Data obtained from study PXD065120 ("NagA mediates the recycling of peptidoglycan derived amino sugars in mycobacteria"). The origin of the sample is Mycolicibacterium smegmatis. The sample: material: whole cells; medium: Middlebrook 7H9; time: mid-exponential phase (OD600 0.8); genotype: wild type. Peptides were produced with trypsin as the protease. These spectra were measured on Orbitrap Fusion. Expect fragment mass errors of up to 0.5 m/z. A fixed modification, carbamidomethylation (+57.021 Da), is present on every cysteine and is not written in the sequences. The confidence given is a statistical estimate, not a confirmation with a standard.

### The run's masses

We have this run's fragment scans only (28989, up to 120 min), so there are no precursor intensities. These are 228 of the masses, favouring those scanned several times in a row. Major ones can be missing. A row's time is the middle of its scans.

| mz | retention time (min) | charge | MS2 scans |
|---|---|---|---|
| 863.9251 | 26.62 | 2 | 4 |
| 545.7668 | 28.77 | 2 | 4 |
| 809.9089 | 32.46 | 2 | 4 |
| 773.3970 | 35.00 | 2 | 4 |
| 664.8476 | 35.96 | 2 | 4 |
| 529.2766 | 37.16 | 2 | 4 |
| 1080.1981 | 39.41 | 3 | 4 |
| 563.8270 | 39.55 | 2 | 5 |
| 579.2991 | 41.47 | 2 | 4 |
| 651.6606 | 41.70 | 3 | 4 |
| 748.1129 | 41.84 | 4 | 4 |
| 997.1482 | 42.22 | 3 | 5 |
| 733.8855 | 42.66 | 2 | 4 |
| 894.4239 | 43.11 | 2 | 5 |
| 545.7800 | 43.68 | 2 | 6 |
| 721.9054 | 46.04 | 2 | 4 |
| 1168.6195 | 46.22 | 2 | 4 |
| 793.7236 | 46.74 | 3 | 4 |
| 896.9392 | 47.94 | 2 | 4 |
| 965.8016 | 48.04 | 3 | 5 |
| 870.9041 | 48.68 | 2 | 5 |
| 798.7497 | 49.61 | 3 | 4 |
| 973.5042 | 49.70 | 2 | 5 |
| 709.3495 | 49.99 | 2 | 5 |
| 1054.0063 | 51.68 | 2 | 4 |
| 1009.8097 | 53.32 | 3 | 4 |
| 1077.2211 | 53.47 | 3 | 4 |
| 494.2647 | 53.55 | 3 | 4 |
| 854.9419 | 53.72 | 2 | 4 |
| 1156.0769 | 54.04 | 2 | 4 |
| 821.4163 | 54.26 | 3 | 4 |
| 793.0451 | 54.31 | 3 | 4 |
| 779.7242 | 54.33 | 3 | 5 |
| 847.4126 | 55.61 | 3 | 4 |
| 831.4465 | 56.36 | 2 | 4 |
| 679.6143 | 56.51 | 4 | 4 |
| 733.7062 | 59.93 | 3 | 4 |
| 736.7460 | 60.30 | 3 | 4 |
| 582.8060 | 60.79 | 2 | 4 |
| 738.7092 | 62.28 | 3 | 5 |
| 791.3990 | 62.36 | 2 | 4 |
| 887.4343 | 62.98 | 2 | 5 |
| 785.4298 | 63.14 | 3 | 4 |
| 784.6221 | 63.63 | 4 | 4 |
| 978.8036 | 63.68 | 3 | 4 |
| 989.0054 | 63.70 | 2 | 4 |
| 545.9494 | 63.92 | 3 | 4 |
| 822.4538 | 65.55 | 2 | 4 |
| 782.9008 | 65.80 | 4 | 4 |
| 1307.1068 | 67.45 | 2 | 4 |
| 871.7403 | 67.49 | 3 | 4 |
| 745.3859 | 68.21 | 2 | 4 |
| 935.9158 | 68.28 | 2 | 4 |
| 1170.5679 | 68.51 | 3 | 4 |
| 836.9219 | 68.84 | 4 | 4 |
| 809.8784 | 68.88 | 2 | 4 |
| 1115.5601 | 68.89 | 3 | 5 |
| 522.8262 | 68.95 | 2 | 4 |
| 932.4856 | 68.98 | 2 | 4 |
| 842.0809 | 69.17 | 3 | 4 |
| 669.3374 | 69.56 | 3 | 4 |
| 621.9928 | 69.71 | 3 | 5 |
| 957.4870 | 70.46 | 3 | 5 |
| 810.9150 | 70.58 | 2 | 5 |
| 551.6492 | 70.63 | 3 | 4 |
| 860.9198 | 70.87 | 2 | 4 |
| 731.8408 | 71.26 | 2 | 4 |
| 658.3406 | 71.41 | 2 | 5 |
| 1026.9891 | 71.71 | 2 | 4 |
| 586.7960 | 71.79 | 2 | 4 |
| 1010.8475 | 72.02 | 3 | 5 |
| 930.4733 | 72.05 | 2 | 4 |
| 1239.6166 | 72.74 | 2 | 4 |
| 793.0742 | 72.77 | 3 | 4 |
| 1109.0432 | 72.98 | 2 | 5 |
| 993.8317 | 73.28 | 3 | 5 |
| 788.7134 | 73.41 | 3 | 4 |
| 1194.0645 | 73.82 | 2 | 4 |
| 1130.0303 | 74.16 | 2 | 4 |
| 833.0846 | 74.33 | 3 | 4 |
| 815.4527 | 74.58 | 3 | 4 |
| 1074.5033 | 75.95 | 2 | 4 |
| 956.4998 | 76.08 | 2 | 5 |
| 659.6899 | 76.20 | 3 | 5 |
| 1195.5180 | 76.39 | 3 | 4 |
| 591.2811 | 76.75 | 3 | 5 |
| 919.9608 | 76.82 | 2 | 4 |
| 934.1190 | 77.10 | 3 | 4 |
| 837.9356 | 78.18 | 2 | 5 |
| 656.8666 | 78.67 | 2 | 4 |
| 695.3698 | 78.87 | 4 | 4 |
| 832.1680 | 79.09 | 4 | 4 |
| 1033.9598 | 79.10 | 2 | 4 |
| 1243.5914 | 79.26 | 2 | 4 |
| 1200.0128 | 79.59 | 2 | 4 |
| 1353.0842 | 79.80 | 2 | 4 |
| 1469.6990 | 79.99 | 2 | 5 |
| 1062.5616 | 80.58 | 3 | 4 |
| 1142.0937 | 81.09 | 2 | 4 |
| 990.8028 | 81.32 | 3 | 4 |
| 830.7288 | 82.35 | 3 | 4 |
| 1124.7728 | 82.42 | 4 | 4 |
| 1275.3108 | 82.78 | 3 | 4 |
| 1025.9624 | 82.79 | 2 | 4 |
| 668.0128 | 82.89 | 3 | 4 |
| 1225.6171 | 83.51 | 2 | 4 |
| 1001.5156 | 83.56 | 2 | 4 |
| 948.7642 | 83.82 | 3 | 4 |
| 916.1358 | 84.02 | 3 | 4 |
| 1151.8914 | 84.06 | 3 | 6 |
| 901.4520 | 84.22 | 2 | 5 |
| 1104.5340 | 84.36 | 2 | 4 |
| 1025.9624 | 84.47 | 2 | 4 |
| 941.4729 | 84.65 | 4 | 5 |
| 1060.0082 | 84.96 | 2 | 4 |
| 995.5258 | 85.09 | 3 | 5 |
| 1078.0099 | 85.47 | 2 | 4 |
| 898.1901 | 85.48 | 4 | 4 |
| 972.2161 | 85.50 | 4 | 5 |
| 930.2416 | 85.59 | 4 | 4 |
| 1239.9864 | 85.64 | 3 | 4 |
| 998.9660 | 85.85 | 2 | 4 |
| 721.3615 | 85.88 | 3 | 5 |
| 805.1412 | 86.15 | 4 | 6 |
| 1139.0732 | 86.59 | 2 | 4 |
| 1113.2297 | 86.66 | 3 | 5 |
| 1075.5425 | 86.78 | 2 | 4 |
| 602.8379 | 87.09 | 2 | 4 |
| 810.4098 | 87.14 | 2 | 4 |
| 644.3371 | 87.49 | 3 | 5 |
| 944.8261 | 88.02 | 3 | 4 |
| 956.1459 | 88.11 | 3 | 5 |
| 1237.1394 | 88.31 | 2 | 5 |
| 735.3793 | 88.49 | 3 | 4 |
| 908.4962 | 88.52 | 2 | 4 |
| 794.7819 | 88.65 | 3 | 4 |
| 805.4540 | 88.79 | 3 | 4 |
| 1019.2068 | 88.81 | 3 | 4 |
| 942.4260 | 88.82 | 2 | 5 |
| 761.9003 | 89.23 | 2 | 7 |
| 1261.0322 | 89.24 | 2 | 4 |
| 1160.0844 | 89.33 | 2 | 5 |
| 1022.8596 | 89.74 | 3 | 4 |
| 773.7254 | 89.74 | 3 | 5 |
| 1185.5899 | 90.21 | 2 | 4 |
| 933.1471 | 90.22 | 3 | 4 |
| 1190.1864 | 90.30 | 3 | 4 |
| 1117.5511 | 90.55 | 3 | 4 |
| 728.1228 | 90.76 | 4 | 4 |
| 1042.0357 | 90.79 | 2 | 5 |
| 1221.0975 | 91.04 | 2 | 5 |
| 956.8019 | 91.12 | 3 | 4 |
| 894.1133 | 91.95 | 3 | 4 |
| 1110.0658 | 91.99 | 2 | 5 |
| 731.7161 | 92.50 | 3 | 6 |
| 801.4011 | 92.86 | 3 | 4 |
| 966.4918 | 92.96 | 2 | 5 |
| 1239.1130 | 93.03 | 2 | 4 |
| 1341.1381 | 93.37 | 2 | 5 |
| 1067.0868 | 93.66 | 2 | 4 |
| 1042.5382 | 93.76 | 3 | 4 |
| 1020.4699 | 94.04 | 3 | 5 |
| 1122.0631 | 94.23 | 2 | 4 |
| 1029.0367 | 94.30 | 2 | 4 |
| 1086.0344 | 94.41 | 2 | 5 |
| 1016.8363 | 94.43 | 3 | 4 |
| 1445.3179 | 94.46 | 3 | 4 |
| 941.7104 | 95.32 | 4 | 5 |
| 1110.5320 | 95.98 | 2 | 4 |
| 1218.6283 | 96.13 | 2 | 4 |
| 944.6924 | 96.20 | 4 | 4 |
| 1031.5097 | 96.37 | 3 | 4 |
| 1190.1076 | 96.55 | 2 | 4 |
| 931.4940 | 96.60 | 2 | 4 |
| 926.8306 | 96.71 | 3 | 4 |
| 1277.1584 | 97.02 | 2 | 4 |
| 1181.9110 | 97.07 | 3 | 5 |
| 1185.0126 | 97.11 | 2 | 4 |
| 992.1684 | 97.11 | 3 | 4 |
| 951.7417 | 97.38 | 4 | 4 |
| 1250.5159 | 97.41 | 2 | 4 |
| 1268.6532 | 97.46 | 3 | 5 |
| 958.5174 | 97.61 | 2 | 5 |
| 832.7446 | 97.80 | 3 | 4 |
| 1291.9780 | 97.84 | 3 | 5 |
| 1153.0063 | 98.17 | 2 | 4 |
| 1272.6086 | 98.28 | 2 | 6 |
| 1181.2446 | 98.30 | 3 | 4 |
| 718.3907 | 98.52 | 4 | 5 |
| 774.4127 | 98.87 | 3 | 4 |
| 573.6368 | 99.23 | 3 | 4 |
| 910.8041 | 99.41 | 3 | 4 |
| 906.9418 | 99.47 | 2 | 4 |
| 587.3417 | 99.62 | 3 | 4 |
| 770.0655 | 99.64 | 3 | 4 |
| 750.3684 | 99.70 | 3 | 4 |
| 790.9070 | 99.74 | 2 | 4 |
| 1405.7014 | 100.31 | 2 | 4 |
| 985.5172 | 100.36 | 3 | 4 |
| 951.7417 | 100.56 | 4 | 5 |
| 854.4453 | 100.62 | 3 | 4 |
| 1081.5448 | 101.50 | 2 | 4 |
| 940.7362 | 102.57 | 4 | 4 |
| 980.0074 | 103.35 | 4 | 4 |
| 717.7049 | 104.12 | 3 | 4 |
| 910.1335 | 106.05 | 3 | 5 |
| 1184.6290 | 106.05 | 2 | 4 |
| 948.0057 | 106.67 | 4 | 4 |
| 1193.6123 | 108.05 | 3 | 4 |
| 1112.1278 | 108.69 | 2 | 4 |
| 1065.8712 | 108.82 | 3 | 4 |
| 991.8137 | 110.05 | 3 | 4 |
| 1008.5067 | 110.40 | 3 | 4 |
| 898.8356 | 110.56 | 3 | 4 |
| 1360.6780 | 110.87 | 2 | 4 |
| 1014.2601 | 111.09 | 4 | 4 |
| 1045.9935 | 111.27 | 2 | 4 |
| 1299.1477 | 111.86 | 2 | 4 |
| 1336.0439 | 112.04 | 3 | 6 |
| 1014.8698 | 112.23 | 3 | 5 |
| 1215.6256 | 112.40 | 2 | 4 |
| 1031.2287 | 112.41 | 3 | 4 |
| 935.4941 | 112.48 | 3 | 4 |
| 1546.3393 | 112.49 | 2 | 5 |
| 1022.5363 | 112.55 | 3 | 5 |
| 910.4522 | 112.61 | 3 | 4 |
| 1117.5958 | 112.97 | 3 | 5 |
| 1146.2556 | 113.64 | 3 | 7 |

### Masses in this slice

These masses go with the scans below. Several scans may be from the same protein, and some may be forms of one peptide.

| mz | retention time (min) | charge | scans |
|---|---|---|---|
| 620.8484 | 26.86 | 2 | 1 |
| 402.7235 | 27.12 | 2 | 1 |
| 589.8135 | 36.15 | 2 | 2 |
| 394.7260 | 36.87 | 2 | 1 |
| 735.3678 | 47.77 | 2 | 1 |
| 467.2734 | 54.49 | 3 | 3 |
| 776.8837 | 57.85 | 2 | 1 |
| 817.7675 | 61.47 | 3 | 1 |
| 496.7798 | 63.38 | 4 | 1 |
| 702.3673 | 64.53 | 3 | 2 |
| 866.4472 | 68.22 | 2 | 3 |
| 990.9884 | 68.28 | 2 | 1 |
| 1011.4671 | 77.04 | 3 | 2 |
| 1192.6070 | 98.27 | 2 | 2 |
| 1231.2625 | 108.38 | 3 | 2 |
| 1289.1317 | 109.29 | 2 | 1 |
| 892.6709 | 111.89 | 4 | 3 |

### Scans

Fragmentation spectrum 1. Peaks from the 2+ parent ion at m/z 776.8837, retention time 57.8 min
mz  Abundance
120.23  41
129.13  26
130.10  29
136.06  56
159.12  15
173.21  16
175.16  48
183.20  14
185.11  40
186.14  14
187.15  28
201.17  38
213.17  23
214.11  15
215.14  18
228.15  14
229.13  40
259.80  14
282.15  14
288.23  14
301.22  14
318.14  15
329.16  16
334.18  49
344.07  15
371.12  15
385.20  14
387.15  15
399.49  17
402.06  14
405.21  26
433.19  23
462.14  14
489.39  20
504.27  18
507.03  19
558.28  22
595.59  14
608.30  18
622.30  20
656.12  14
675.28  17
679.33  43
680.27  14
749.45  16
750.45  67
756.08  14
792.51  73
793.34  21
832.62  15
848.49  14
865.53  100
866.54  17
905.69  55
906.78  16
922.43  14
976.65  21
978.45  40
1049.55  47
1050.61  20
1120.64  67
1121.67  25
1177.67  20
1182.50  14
Peak identities: 865.53: y8, 750.45: y7, 1120.64: y11, 334.18: b3, 175.16: y1, 1049.55: y10, 120.23: Imm-F, 978.45: y9, 187.15: b2, 405.21: a4, 1121.67: y11 13C, 433.19: b4, 622.30: y6, 1050.61: y10 13C, 504.27: b5, 866.54: y8 13C, 159.12: a2
Peptide call: ADFVAAIDQGTTSTR
Probability: 0.99
Close rivals: none close
Source protein: Glycerol kinase (glpK, I7GG85)

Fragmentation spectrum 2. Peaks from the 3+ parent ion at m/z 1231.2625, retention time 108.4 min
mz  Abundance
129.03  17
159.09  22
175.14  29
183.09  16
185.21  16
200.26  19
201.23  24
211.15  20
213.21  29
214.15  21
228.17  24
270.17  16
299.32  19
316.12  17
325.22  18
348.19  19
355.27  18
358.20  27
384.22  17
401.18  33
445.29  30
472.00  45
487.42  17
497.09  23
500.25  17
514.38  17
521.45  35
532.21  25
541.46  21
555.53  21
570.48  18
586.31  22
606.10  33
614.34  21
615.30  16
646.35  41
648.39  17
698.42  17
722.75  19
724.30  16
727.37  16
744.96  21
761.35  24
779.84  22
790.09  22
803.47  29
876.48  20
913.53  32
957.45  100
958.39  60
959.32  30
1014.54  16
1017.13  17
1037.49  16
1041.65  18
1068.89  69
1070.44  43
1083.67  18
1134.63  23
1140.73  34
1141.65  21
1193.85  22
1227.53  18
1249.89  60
Peak identities: 957.45: y10, 958.39: y10 13C, 1070.44: y11, 646.35: y7, 521.45: b11 2+, 1140.73: b12, 401.18: y4, 913.53: b9, 213.21: y2, 532.21: y5, 228.17: a2, 201.23: y4 2+, 761.35: y8, 614.34: b6, 1141.65: b12 13C, 1041.65: b11
Peptide call: RVGTAEEVAGAVSFLASEDASYIAGAVIPVDGGMGMGH
Probability: 0.90
Close rivals: none close
Source protein: 3-oxoacyl-[acyl-carrier-protein] reductase MabA (mabA, P71534)

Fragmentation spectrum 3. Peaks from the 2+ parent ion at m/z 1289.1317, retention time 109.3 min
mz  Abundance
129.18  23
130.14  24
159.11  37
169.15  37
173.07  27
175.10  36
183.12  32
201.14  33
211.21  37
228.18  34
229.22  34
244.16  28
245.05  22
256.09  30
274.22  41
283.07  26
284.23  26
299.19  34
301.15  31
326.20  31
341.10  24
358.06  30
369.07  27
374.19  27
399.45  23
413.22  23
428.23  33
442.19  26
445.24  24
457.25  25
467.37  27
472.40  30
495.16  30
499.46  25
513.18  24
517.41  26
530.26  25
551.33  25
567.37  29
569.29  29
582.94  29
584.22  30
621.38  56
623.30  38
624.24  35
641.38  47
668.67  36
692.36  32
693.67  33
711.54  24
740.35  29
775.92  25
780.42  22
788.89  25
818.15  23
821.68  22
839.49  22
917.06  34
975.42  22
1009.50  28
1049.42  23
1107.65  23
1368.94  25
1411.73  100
Peak identities: 1411.73: y12, 621.38: y4, 211.21: b2-NH3, 159.11: Imm-W, 175.10: y1, 228.18: b2, 692.36: y5, 584.22: b6-NH3, 740.35: b8-NH3, 1009.50: y8, 1049.42: b10-H2O, 413.22: b4-NH3, 839.49: y6
Peptide call: QVSDNGGVYFVPAFSGLFAPYWR
Probability: 0.90
Close rivals: none close
Source protein: Glycerol kinase (glpK, I7GG85)

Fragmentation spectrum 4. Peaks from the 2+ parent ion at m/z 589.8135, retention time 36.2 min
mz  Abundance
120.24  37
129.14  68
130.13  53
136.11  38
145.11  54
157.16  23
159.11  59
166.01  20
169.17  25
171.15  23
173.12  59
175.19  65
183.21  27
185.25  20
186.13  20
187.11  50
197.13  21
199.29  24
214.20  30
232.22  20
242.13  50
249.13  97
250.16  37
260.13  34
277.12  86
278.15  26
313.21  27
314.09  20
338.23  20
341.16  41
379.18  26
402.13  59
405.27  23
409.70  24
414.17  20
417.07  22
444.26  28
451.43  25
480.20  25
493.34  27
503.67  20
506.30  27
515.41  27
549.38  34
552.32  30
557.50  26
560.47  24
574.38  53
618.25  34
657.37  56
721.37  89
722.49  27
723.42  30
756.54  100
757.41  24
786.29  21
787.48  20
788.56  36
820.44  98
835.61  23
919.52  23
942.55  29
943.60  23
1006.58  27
Peak identities: 820.44: y7, 721.37: y6, 175.19: y1, 173.12: b2, 402.13: y3, 145.11: a2, 574.38: y5, 242.13: b3-H2O, 341.16: b4-H2O, 260.13: b3, 722.49: y6 13C, 1006.58: y9, 919.52: y8, 157.16: y1-H2O, 232.22: a3
Peptide call: TASVVM(+15.99)TALNR
Probability: 0.99
Close rivals: none close
Source protein: Glycerol kinase (glpK, I7GG85)

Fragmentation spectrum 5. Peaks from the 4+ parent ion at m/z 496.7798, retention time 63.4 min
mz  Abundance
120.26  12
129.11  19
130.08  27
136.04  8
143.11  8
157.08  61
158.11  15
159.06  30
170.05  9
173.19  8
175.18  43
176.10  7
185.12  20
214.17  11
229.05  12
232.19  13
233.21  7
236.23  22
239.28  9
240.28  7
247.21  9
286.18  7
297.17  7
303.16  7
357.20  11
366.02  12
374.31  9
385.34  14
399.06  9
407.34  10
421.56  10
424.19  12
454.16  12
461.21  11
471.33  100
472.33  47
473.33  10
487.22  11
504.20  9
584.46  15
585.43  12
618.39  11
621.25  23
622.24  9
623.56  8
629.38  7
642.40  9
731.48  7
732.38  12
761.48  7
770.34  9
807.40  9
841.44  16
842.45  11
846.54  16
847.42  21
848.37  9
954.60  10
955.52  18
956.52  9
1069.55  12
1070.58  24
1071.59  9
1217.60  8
Peak identities: 471.33: y4, 157.08: y1-H2O or a2, 175.18: y1, 236.23: y4 2+, 185.12: b2, 841.44: b16 2+, 846.54: y7, 584.46: y5, 120.26: Imm-F, 618.39: b12-H2O 2+, 954.60: b9, 374.31: y3, 286.18: y2-NH3, 303.16: y2, 731.48: y6
Peptide call: ALDERIQAGALDFIPAKR
Probability: 0.99
Close rivals: none close
Source protein: 3-oxoacyl-[acyl-carrier-protein] reductase MabA (mabA, P71534)

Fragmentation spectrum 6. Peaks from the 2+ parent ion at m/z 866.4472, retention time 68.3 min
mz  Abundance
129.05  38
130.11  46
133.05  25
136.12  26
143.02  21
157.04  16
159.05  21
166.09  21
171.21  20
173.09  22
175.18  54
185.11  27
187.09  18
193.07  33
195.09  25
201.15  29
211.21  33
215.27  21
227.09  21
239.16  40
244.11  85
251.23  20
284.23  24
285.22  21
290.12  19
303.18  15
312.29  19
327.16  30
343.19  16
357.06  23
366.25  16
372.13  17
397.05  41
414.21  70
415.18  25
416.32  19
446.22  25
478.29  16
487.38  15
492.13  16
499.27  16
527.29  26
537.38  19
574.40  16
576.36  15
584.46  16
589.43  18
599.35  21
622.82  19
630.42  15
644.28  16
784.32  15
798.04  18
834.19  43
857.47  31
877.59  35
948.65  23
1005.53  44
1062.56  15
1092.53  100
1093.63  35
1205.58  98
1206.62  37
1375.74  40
Peak identities: 1092.53: y11, 1205.58: y12, 244.11: b2, 414.21: b4, 175.18: y1, 1005.53: y10, 1375.74: y14, 1206.62: y12 13C, 877.59: y8, 1093.63: y11 13C, 857.47: parent-H2O 2+, 527.29: b5, 446.22: y4, 415.18: b4 13C, 357.06: b3, 227.09: b2-NH3, 157.04: y1-H2O, 499.27: a5, 784.32: b8
Peptide call: DQLGIISGASQSESLAR
Probability: 0.99
Close rivals: none close
Source protein: Glycerol kinase (glpK, I7GG85)

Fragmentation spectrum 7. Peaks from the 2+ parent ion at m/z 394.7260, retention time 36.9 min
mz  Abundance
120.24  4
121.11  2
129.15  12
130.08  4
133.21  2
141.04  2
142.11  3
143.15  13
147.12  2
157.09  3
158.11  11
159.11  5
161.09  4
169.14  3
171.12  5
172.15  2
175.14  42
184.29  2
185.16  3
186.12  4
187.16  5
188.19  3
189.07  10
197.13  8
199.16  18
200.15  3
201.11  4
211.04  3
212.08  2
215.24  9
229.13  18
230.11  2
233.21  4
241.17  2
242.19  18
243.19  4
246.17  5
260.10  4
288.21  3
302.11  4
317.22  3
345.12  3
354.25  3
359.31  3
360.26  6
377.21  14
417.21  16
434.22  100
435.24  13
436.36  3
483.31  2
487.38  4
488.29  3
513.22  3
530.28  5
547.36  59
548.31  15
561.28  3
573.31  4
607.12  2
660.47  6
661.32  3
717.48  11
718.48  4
Peak identities: 434.22: y4, 547.36: y5, 175.14: y1, 229.13: y2-NH3, 242.19: b3, 417.21: y4-NH3, 548.31: y5 13C, 377.21: y3, 435.24: y4 13C, 129.15: b2, 717.48: y7, 158.11: y1-NH3, 660.47: y6, 360.26: y3-NH3, 530.28: y5-NH3, 246.17: y2, 718.48: y7 13C, 661.32: y6 13C
Peptide call: AGLIGMAR
Probability: 0.99
Close rivals: none close
Source protein: 3-oxoacyl-[acyl-carrier-protein] reductase MabA (mabA, P71534)

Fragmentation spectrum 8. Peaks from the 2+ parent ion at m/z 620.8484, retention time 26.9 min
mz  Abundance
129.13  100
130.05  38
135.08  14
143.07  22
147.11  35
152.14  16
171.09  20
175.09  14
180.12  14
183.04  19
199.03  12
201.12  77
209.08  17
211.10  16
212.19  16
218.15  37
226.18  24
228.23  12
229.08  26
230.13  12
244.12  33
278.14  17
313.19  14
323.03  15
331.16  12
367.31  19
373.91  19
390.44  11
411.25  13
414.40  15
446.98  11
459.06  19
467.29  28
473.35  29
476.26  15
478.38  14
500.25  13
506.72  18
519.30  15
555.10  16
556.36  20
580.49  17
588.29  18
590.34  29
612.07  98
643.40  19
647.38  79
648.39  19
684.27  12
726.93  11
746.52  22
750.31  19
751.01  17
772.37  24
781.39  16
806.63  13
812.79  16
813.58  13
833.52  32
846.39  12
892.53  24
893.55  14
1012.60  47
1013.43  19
Peak identities: 129.13: y1-H2O, 612.07: parent-H2O 2+, 201.12: y2-NH3, 218.15: y2, 147.11: y1, 473.35: y5, 772.37: y8, 892.53: b9-H2O, 556.36: y11 2+, 750.31: b7-H2O, 643.40: y7, 209.08: b2-H2O, 323.03: b3-H2O, 893.55: b9-H2O 13C, 313.19: a3 or y3-H2O, 199.03: a2, 331.16: y3
Peptide call: EPNKEAVAALAK
Probability: 0.99
Close rivals: none close
Source protein: (S)-3-amino-2-methylpropionate transaminase (gabT, A0R6V5)

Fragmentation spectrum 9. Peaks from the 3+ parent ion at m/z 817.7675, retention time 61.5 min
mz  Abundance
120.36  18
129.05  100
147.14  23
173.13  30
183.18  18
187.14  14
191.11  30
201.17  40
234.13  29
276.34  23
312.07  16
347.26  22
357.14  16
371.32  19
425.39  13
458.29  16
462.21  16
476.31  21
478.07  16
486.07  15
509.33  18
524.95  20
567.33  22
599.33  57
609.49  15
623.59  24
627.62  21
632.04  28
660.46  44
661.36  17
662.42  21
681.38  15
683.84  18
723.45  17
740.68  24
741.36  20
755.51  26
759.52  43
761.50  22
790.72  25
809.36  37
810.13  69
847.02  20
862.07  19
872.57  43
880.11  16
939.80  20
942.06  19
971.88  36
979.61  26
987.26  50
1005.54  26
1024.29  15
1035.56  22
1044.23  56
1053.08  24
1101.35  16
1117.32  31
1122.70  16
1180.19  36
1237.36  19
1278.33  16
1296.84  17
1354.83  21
Peak identities: 810.13: y16 2+, 1044.23: b20-H2O 2+ or y20-H2O 2+, 660.46: y7, 759.52: y8, 872.57: y9, 201.17: b2-H2O, 1117.32: y21 2+, 191.11: a2, 234.13: y2, 790.72: b14 2+, 1053.08: y20 2+ or b20 2+, 147.14: y1, 347.26: y3 or b3, 476.31: b4, 847.02: b15 2+, 661.36: y7 13C, 1296.84: y13, 458.29: b4-H2O or y5-NH3
Peptide call: AFKEVEEHQGPVEVLVANAGISK
Probability: 0.98
Close rivals: none close
Source protein: 3-oxoacyl-[acyl-carrier-protein] reductase MabA (mabA, P71534)

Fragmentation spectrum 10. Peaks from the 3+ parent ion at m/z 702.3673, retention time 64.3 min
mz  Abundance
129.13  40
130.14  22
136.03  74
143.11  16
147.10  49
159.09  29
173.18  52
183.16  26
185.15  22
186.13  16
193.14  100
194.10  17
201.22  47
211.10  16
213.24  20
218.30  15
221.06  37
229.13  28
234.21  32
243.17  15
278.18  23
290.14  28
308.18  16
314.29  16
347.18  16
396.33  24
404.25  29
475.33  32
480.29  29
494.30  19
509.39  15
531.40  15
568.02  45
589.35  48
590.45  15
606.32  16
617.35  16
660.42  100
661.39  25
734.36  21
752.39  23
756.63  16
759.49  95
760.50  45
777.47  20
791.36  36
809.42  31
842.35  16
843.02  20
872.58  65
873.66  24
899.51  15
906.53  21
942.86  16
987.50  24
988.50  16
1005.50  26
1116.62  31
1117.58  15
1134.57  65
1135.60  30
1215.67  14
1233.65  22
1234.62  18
Against scan 9, this peptide measures about 346.20 Da lighter. Shared peaks include that scan's y1, y2, y7, y8 and y9. Shifted by that mass, divided by the ion's charge: that scan's b14 2+ to 617.35 (b11 2+ here).
Peak identities: 660.42: y7, 759.49: y8, 872.58: y9, 1134.57: b10, 147.10: y1, 589.35: y6, 201.22: a2, 760.50: y8 13C, 568.02: b10 2+, 129.13: y1-H2O, 791.36: b7-H2O, 234.21: y2, 475.33: y5, 809.42: b7, 1135.60: b10 13C, 404.25: y4, 229.13: b2, 1005.50: b9, 661.39: y7 13C, 987.50: b9-H2O, 873.66: y9 13C, 752.39: b6, 1233.65: b11, 906.53: b8, 734.36: b6-H2O, 1234.62: b11 13C, 606.32: b5-H2O, 617.35: b11 2+, 211.10: b2-H2O, 347.18: y3, 590.45: y6 13C
Peptide call: EVEEHQGPVEVLVANAGISK
Probability: 0.99
Close rivals: none close
Source protein: 3-oxoacyl-[acyl-carrier-protein] reductase MabA (mabA, P71534)

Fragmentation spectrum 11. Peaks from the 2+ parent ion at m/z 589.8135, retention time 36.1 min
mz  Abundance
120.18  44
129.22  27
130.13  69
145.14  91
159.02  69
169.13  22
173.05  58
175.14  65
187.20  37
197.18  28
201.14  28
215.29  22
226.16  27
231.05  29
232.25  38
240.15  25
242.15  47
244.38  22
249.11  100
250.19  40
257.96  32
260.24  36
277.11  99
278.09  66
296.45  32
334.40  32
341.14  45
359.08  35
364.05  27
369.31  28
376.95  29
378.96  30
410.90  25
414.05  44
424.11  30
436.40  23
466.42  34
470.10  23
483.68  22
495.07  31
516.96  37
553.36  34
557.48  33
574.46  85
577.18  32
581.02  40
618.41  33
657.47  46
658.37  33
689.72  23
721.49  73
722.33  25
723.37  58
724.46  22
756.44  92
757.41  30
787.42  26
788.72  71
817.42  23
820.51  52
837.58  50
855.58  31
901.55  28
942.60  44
Same precursor as scan 4 and at about the same time. Shared peaks include that scan's b2, b3, y1, y5, y6 and y7.
Peak identities: 145.14: a2, 574.46: y5, 721.49: y6, 175.14: y1, 173.05: b2, 820.51: y7, 242.15: b3-H2O, 341.14: b4-H2O, 581.02: parent-H2O 2+, 232.25: a3, 260.24: b3, 359.08: b4, 901.55: y8-H2O, 722.33: y6 13C, 410.90: y7 2+
Peptide call: TASVVM(+15.99)TALNR
Probability: 0.99
Close rivals: none close
Source protein: Glycerol kinase (glpK, I7GG85)

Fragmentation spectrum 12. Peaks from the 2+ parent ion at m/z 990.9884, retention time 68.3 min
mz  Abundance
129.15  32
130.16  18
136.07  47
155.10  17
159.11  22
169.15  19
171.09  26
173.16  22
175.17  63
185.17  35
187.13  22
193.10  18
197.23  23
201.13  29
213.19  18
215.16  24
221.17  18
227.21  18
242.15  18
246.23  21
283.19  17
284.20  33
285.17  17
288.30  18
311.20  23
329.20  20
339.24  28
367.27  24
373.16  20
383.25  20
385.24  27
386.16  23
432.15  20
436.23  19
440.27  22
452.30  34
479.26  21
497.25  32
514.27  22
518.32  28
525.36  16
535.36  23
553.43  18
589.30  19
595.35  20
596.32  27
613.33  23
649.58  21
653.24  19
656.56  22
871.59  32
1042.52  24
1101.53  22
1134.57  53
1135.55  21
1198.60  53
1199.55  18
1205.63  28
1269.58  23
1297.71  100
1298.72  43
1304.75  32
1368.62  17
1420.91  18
Peak identities: 175.17: y1, 1198.60: y10, 136.07: Imm-Y, 129.15: b2, 497.25: b6-NH3, 596.32: b7-NH3, 535.36: y4-NH3, 613.33: b7, 311.20: b4-H2O, 1269.58: y11, 514.27: b6, 1101.53: y9, 595.35: b7-H2O, 329.20: b4, 653.24: y5, 1199.55: y10 13C, 1368.62: y12
Peptide call: AGVTANVVAPGYIDTEM(+15.99)TR
Probability: 0.99
Close rivals: none close
Source protein: 3-oxoacyl-[acyl-carrier-protein] reductase MabA (mabA, P71534)

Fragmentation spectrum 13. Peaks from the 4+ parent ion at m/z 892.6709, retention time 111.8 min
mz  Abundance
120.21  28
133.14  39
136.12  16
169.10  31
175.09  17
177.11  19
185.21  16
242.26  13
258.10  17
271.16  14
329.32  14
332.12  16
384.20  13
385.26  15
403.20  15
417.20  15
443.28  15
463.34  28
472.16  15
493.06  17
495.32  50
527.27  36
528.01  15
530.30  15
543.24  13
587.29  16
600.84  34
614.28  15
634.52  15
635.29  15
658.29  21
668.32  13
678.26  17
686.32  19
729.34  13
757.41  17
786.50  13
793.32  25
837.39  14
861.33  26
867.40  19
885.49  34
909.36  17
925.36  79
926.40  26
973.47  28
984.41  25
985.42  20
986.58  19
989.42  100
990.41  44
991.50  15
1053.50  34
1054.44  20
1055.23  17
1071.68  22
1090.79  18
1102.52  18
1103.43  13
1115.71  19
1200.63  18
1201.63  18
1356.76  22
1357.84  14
Peak identities: 989.42: y10, 495.32: y10 2+, 990.41: y10 13C, 885.49: b10, 1053.50: b12-H2O, 120.21: Imm-F, 793.32: y8, 984.41: b11, 1071.68: b12, 1054.44: b12-H2O 13C, 867.40: b18 2+ or b10-H2O, 686.32: b7, 1102.52: y11, 1200.63: b13-H2O, 1201.63: y12, 678.26: y7, 757.41: b8, 258.10: b3, 587.29: b6, 136.12: Imm-Y, 417.20: y4, 329.32: b4, 1103.43: y11 13C, 668.32: b7-H2O
Peptide call: VGTAEEVAGAVSFLASEDASYIAGAVIPVDGGM(+15.99)GM(+15.99)GH
Probability: 0.90
Close rivals: none close
Source protein: 3-oxoacyl-[acyl-carrier-protein] reductase MabA (mabA, P71534)

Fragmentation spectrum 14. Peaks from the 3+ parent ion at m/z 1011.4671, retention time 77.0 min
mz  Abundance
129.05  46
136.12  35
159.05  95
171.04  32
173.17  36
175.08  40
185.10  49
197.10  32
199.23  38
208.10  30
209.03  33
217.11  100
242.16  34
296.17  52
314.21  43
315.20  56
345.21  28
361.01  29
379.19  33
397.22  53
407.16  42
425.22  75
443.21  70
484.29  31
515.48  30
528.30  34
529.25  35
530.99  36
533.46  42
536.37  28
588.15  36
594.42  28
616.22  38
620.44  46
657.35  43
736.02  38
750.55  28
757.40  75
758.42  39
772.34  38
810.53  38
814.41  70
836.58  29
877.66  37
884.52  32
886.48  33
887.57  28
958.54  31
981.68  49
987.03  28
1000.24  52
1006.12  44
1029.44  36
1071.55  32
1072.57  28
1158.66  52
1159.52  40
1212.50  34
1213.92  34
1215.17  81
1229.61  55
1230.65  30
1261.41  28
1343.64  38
Peak identities: 159.05: Imm-W, 757.40: y7, 1229.61: y12, 1158.66: y11, 981.68: b17 2+, 620.44: y6, 533.46: y5, 175.08: y1, 1159.52: y11 13C, 758.42: y7 13C, 736.02: y14 2+, 136.12: Imm-Y, 886.48: y8, 1071.55: y10, 1230.65: y12 13C, 515.48: y5-H2O or b9-H2O 2+, 208.10: b2-H2O, 1261.41: b11, 345.21: y3, 536.37: y10 2+
Peptide call: QPSEYPTDEITDWQLASNAEHSSTGLR
Probability: 0.90
Close rivals: none close
Source protein: ECF RNA polymerase sigma factor SigH (sigH, A0QTP2)

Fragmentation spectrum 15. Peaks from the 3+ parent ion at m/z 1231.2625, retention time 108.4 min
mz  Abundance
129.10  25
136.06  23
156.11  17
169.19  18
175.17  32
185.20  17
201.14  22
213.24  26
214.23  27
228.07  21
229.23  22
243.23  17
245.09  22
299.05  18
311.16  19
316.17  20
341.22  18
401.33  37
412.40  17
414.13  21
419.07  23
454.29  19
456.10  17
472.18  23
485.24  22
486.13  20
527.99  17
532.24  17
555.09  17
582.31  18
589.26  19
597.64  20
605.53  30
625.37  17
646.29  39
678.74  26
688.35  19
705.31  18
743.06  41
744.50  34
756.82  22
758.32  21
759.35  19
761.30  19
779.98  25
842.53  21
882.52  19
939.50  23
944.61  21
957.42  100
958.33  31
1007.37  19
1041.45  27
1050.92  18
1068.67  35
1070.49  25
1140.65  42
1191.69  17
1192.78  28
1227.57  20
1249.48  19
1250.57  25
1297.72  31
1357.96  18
The same precursor as scan 2 and at about the same time. Recurring here: scan 2's y2, y4, y4 2+, y5, y7, y8, y10 and y11.
Peak identities: 957.42: y10, 1140.65: b12, 646.29: y7, 401.33: y4, 744.50: b15 2+, 958.33: y10 13C, 1297.72: y14, 1041.45: b11, 213.24: y2, 1070.49: y11, 779.98: b16 2+, 939.50: y10-H2O, 136.06: Imm-Y, 485.24: b5, 201.14: y4 2+, 842.53: b8, 228.07: a2, 414.13: b4, 1227.57: b13, 761.30: y8, 589.26: y6, 532.24: y5, 243.23: b5 2+, 156.11: y1
Peptide call: RVGTAEEVAGAVSFLASEDASYIAGAVIPVDGGMGMGH
Probability: 0.99
Close rivals: none close
Source protein: 3-oxoacyl-[acyl-carrier-protein] reductase MabA (mabA, P71534)

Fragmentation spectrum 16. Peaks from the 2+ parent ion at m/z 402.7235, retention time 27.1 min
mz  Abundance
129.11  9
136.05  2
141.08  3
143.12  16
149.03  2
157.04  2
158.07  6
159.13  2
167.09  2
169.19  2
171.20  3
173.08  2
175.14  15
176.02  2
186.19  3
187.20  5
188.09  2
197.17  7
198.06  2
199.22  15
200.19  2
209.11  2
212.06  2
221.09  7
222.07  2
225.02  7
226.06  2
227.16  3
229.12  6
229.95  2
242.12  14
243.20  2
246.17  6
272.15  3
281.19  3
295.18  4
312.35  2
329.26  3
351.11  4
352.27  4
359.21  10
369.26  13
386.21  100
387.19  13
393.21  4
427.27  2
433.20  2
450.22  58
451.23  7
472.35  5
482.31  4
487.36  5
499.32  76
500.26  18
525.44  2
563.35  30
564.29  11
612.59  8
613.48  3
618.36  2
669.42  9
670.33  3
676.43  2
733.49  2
Compared with scan 7, the neutral mass is about 16.00 Da heavier. Recurring here: scan 7's b2, b3, y1 and y2. Moved by the same mass: scan 7's y3 to 393.21, y4 to 450.22, y5 to 563.35, y7 to 733.49.
Peak identities: 450.22: y4, 563.35: y5, 175.14: y1, 242.12: b3, 564.29: y5 13C, 129.11: b2, 451.23: y4 13C, 246.17: y2, 229.12: y2-NH3, 158.07: y1-NH3, 393.21: y3, 733.49: y7, 433.20: y4-NH3
Peptide call: AGLIGM(+15.99)AR
Probability: 0.99
Close rivals: none close
Source protein: 3-oxoacyl-[acyl-carrier-protein] reductase MabA (mabA, P71534)

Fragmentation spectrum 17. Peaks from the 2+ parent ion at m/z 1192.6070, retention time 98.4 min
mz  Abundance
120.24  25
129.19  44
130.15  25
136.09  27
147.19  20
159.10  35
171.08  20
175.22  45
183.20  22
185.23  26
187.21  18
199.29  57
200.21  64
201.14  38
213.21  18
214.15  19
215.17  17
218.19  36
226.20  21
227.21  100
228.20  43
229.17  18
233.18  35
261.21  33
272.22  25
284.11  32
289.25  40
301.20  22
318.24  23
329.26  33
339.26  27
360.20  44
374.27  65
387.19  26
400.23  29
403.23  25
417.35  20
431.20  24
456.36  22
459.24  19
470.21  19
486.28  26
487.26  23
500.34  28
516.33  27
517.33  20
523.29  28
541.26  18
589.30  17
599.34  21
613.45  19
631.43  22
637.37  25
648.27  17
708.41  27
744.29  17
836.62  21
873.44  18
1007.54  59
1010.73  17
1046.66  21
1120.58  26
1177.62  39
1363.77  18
Peak identities: 227.21: b2, 374.27: b3, 200.21: y2-H2O, 1007.54: y10, 199.29: a2, 360.20: y4, 129.19: y1-H2O, 289.25: y3, 1177.62: y12, 218.19: y2, 159.10: Imm-W, 523.29: y5, 516.33: a5, 136.09: Imm-Y, 708.41: y7, 1120.58: y11, 120.24: Imm-F, 272.22: y3-NH3, 637.37: y6, 631.43: b6, 147.19: y1, 613.45: b6-H2O, 1363.77: y13, 589.30: y12 2+
Peptide call: IIFIGSVSGM(+15.99)WGIGNQANYAAAK
Probability: 0.99
Close rivals: none close
Source protein: 3-oxoacyl-[acyl-carrier-protein] reductase MabA (mabA, P71534)

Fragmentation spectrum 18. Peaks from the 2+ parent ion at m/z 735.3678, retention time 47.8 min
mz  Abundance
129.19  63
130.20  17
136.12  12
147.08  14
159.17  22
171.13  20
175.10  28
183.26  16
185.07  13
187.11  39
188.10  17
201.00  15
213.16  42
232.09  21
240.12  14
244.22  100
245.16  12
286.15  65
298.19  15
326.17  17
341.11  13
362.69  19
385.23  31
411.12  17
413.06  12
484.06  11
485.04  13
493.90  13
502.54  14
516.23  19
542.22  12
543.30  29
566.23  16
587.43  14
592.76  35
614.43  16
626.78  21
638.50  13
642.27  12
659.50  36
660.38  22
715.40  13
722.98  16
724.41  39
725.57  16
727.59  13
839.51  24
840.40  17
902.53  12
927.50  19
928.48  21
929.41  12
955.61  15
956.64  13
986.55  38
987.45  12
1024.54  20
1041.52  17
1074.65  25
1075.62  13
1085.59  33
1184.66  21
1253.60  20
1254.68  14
Peak identities: 286.15: b3, 724.41: y6, 187.11: b2, 986.55: y8, 592.76: y10 2+, 1085.59: y9, 385.23: b4, 543.30: y9 2+, 175.10: y1, 839.51: y7, 159.17: a2, 1184.66: y10, 232.09: y2, 362.69: y6 2+, 516.23: y4, 840.40: y7 13C, 725.57: y6 13C, 587.43: y5, 493.90: y8 2+, 987.45: y8 13C
Peptide call: DAVVVFDHAFHGR
Probability: 0.99
Close rivals: none close
Source protein: (S)-3-amino-2-methylpropionate transaminase (gabT, A0R6V5)

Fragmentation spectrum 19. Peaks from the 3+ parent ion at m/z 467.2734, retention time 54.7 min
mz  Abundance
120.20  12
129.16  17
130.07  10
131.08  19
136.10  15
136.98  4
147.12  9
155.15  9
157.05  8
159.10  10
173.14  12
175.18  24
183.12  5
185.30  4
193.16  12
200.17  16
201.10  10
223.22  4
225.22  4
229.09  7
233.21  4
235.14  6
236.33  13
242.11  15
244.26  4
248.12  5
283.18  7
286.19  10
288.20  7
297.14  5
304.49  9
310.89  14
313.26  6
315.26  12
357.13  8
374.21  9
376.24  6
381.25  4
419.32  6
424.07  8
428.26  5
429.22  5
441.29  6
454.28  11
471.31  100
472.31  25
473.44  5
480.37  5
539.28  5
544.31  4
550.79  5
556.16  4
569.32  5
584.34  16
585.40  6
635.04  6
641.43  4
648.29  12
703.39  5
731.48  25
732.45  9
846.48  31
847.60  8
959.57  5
Compared with scan 5, the neutral mass is about 584.29 Da lighter. The peaks in common include that scan's y1, y3, y4, y4 2+, y5, y6 and y7.
Peak identities: 471.31: y4, 846.48: y7, 472.31: y4 13C, 731.48: y6, 175.18: y1, 584.34: y5, 242.11: b2, 236.33: y4 2+, 120.20: Imm-F, 454.28: y4-NH3, 286.19: y2-NH3, 374.21: y3, 732.45: y6 13C, 847.60: y7 13C, 441.29: b5, 313.26: b3, 585.40: y5 13C, 959.57: y8, 480.37: y8 2+, 225.22: b2-NH3, 544.31: y10 2+
Peptide call: IQAGALDFIPAKR
Probability: 0.99
Close rivals: none close
Source protein: 3-oxoacyl-[acyl-carrier-protein] reductase MabA (mabA, P71534)

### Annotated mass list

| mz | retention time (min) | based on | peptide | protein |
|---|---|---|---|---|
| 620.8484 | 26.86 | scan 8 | EPNKEAVAALAK | gabT |
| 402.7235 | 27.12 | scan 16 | AGLIGM(+15.99)AR | mabA |
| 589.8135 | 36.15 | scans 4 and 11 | TASVVM(+15.99)TALNR | glpK |
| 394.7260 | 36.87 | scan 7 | AGLIGMAR | mabA |
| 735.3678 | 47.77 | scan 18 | DAVVVFDHAFHGR | gabT |
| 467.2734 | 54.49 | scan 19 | IQAGALDFIPAKR | mabA |
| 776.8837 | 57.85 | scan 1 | ADFVAAIDQGTTSTR | glpK |
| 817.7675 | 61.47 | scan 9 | AFKEVEEHQGPVEVLVANAGISK | mabA |
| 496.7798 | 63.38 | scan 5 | ALDERIQAGALDFIPAKR | mabA |
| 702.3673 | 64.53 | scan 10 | EVEEHQGPVEVLVANAGISK | mabA |
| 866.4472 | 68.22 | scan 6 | DQLGIISGASQSESLAR | glpK |
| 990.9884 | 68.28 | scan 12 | AGVTANVVAPGYIDTEM(+15.99)TR | mabA |
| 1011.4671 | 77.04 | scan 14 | QPSEYPTDEITDWQLASNAEHSSTGLR | sigH |
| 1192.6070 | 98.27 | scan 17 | IIFIGSVSGM(+15.99)WGIGNQANYAAAK | mabA |
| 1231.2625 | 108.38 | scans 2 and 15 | RVGTAEEVAGAVSFLASEDASYIAGAVIPVDGGMGMGH | mabA |
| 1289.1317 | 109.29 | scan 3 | QVSDNGGVYFVPAFSGLFAPYWR | glpK |
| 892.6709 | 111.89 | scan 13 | VGTAEEVAGAVSFLASEDASYIAGAVIPVDGGM(+15.99)GM(+15.99)GH | mabA |

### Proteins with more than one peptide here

- Scans 1, 3, 4, 6 and 11: 4 peptides of Glycerol kinase (glpK, I7GG85). These scans cover residues 18-32, 71-81 and 339-378 of its 521 residues.
- Scans 2, 5, 7, 9, 10, 12, 13, 15, 16, 17 and 19: 9 peptides of 3-oxoacyl-[acyl-carrier-protein] reductase MabA (mabA, P71534). These scans cover residues 79-101, 143-173 and 182-255 of its 255 residues.
- Scans 8 and 18: 2 peptides of (S)-3-amino-2-methylpropionate transaminase (gabT, A0R6V5). These scans cover residues 151-163 and 393-404 of its 450 residues.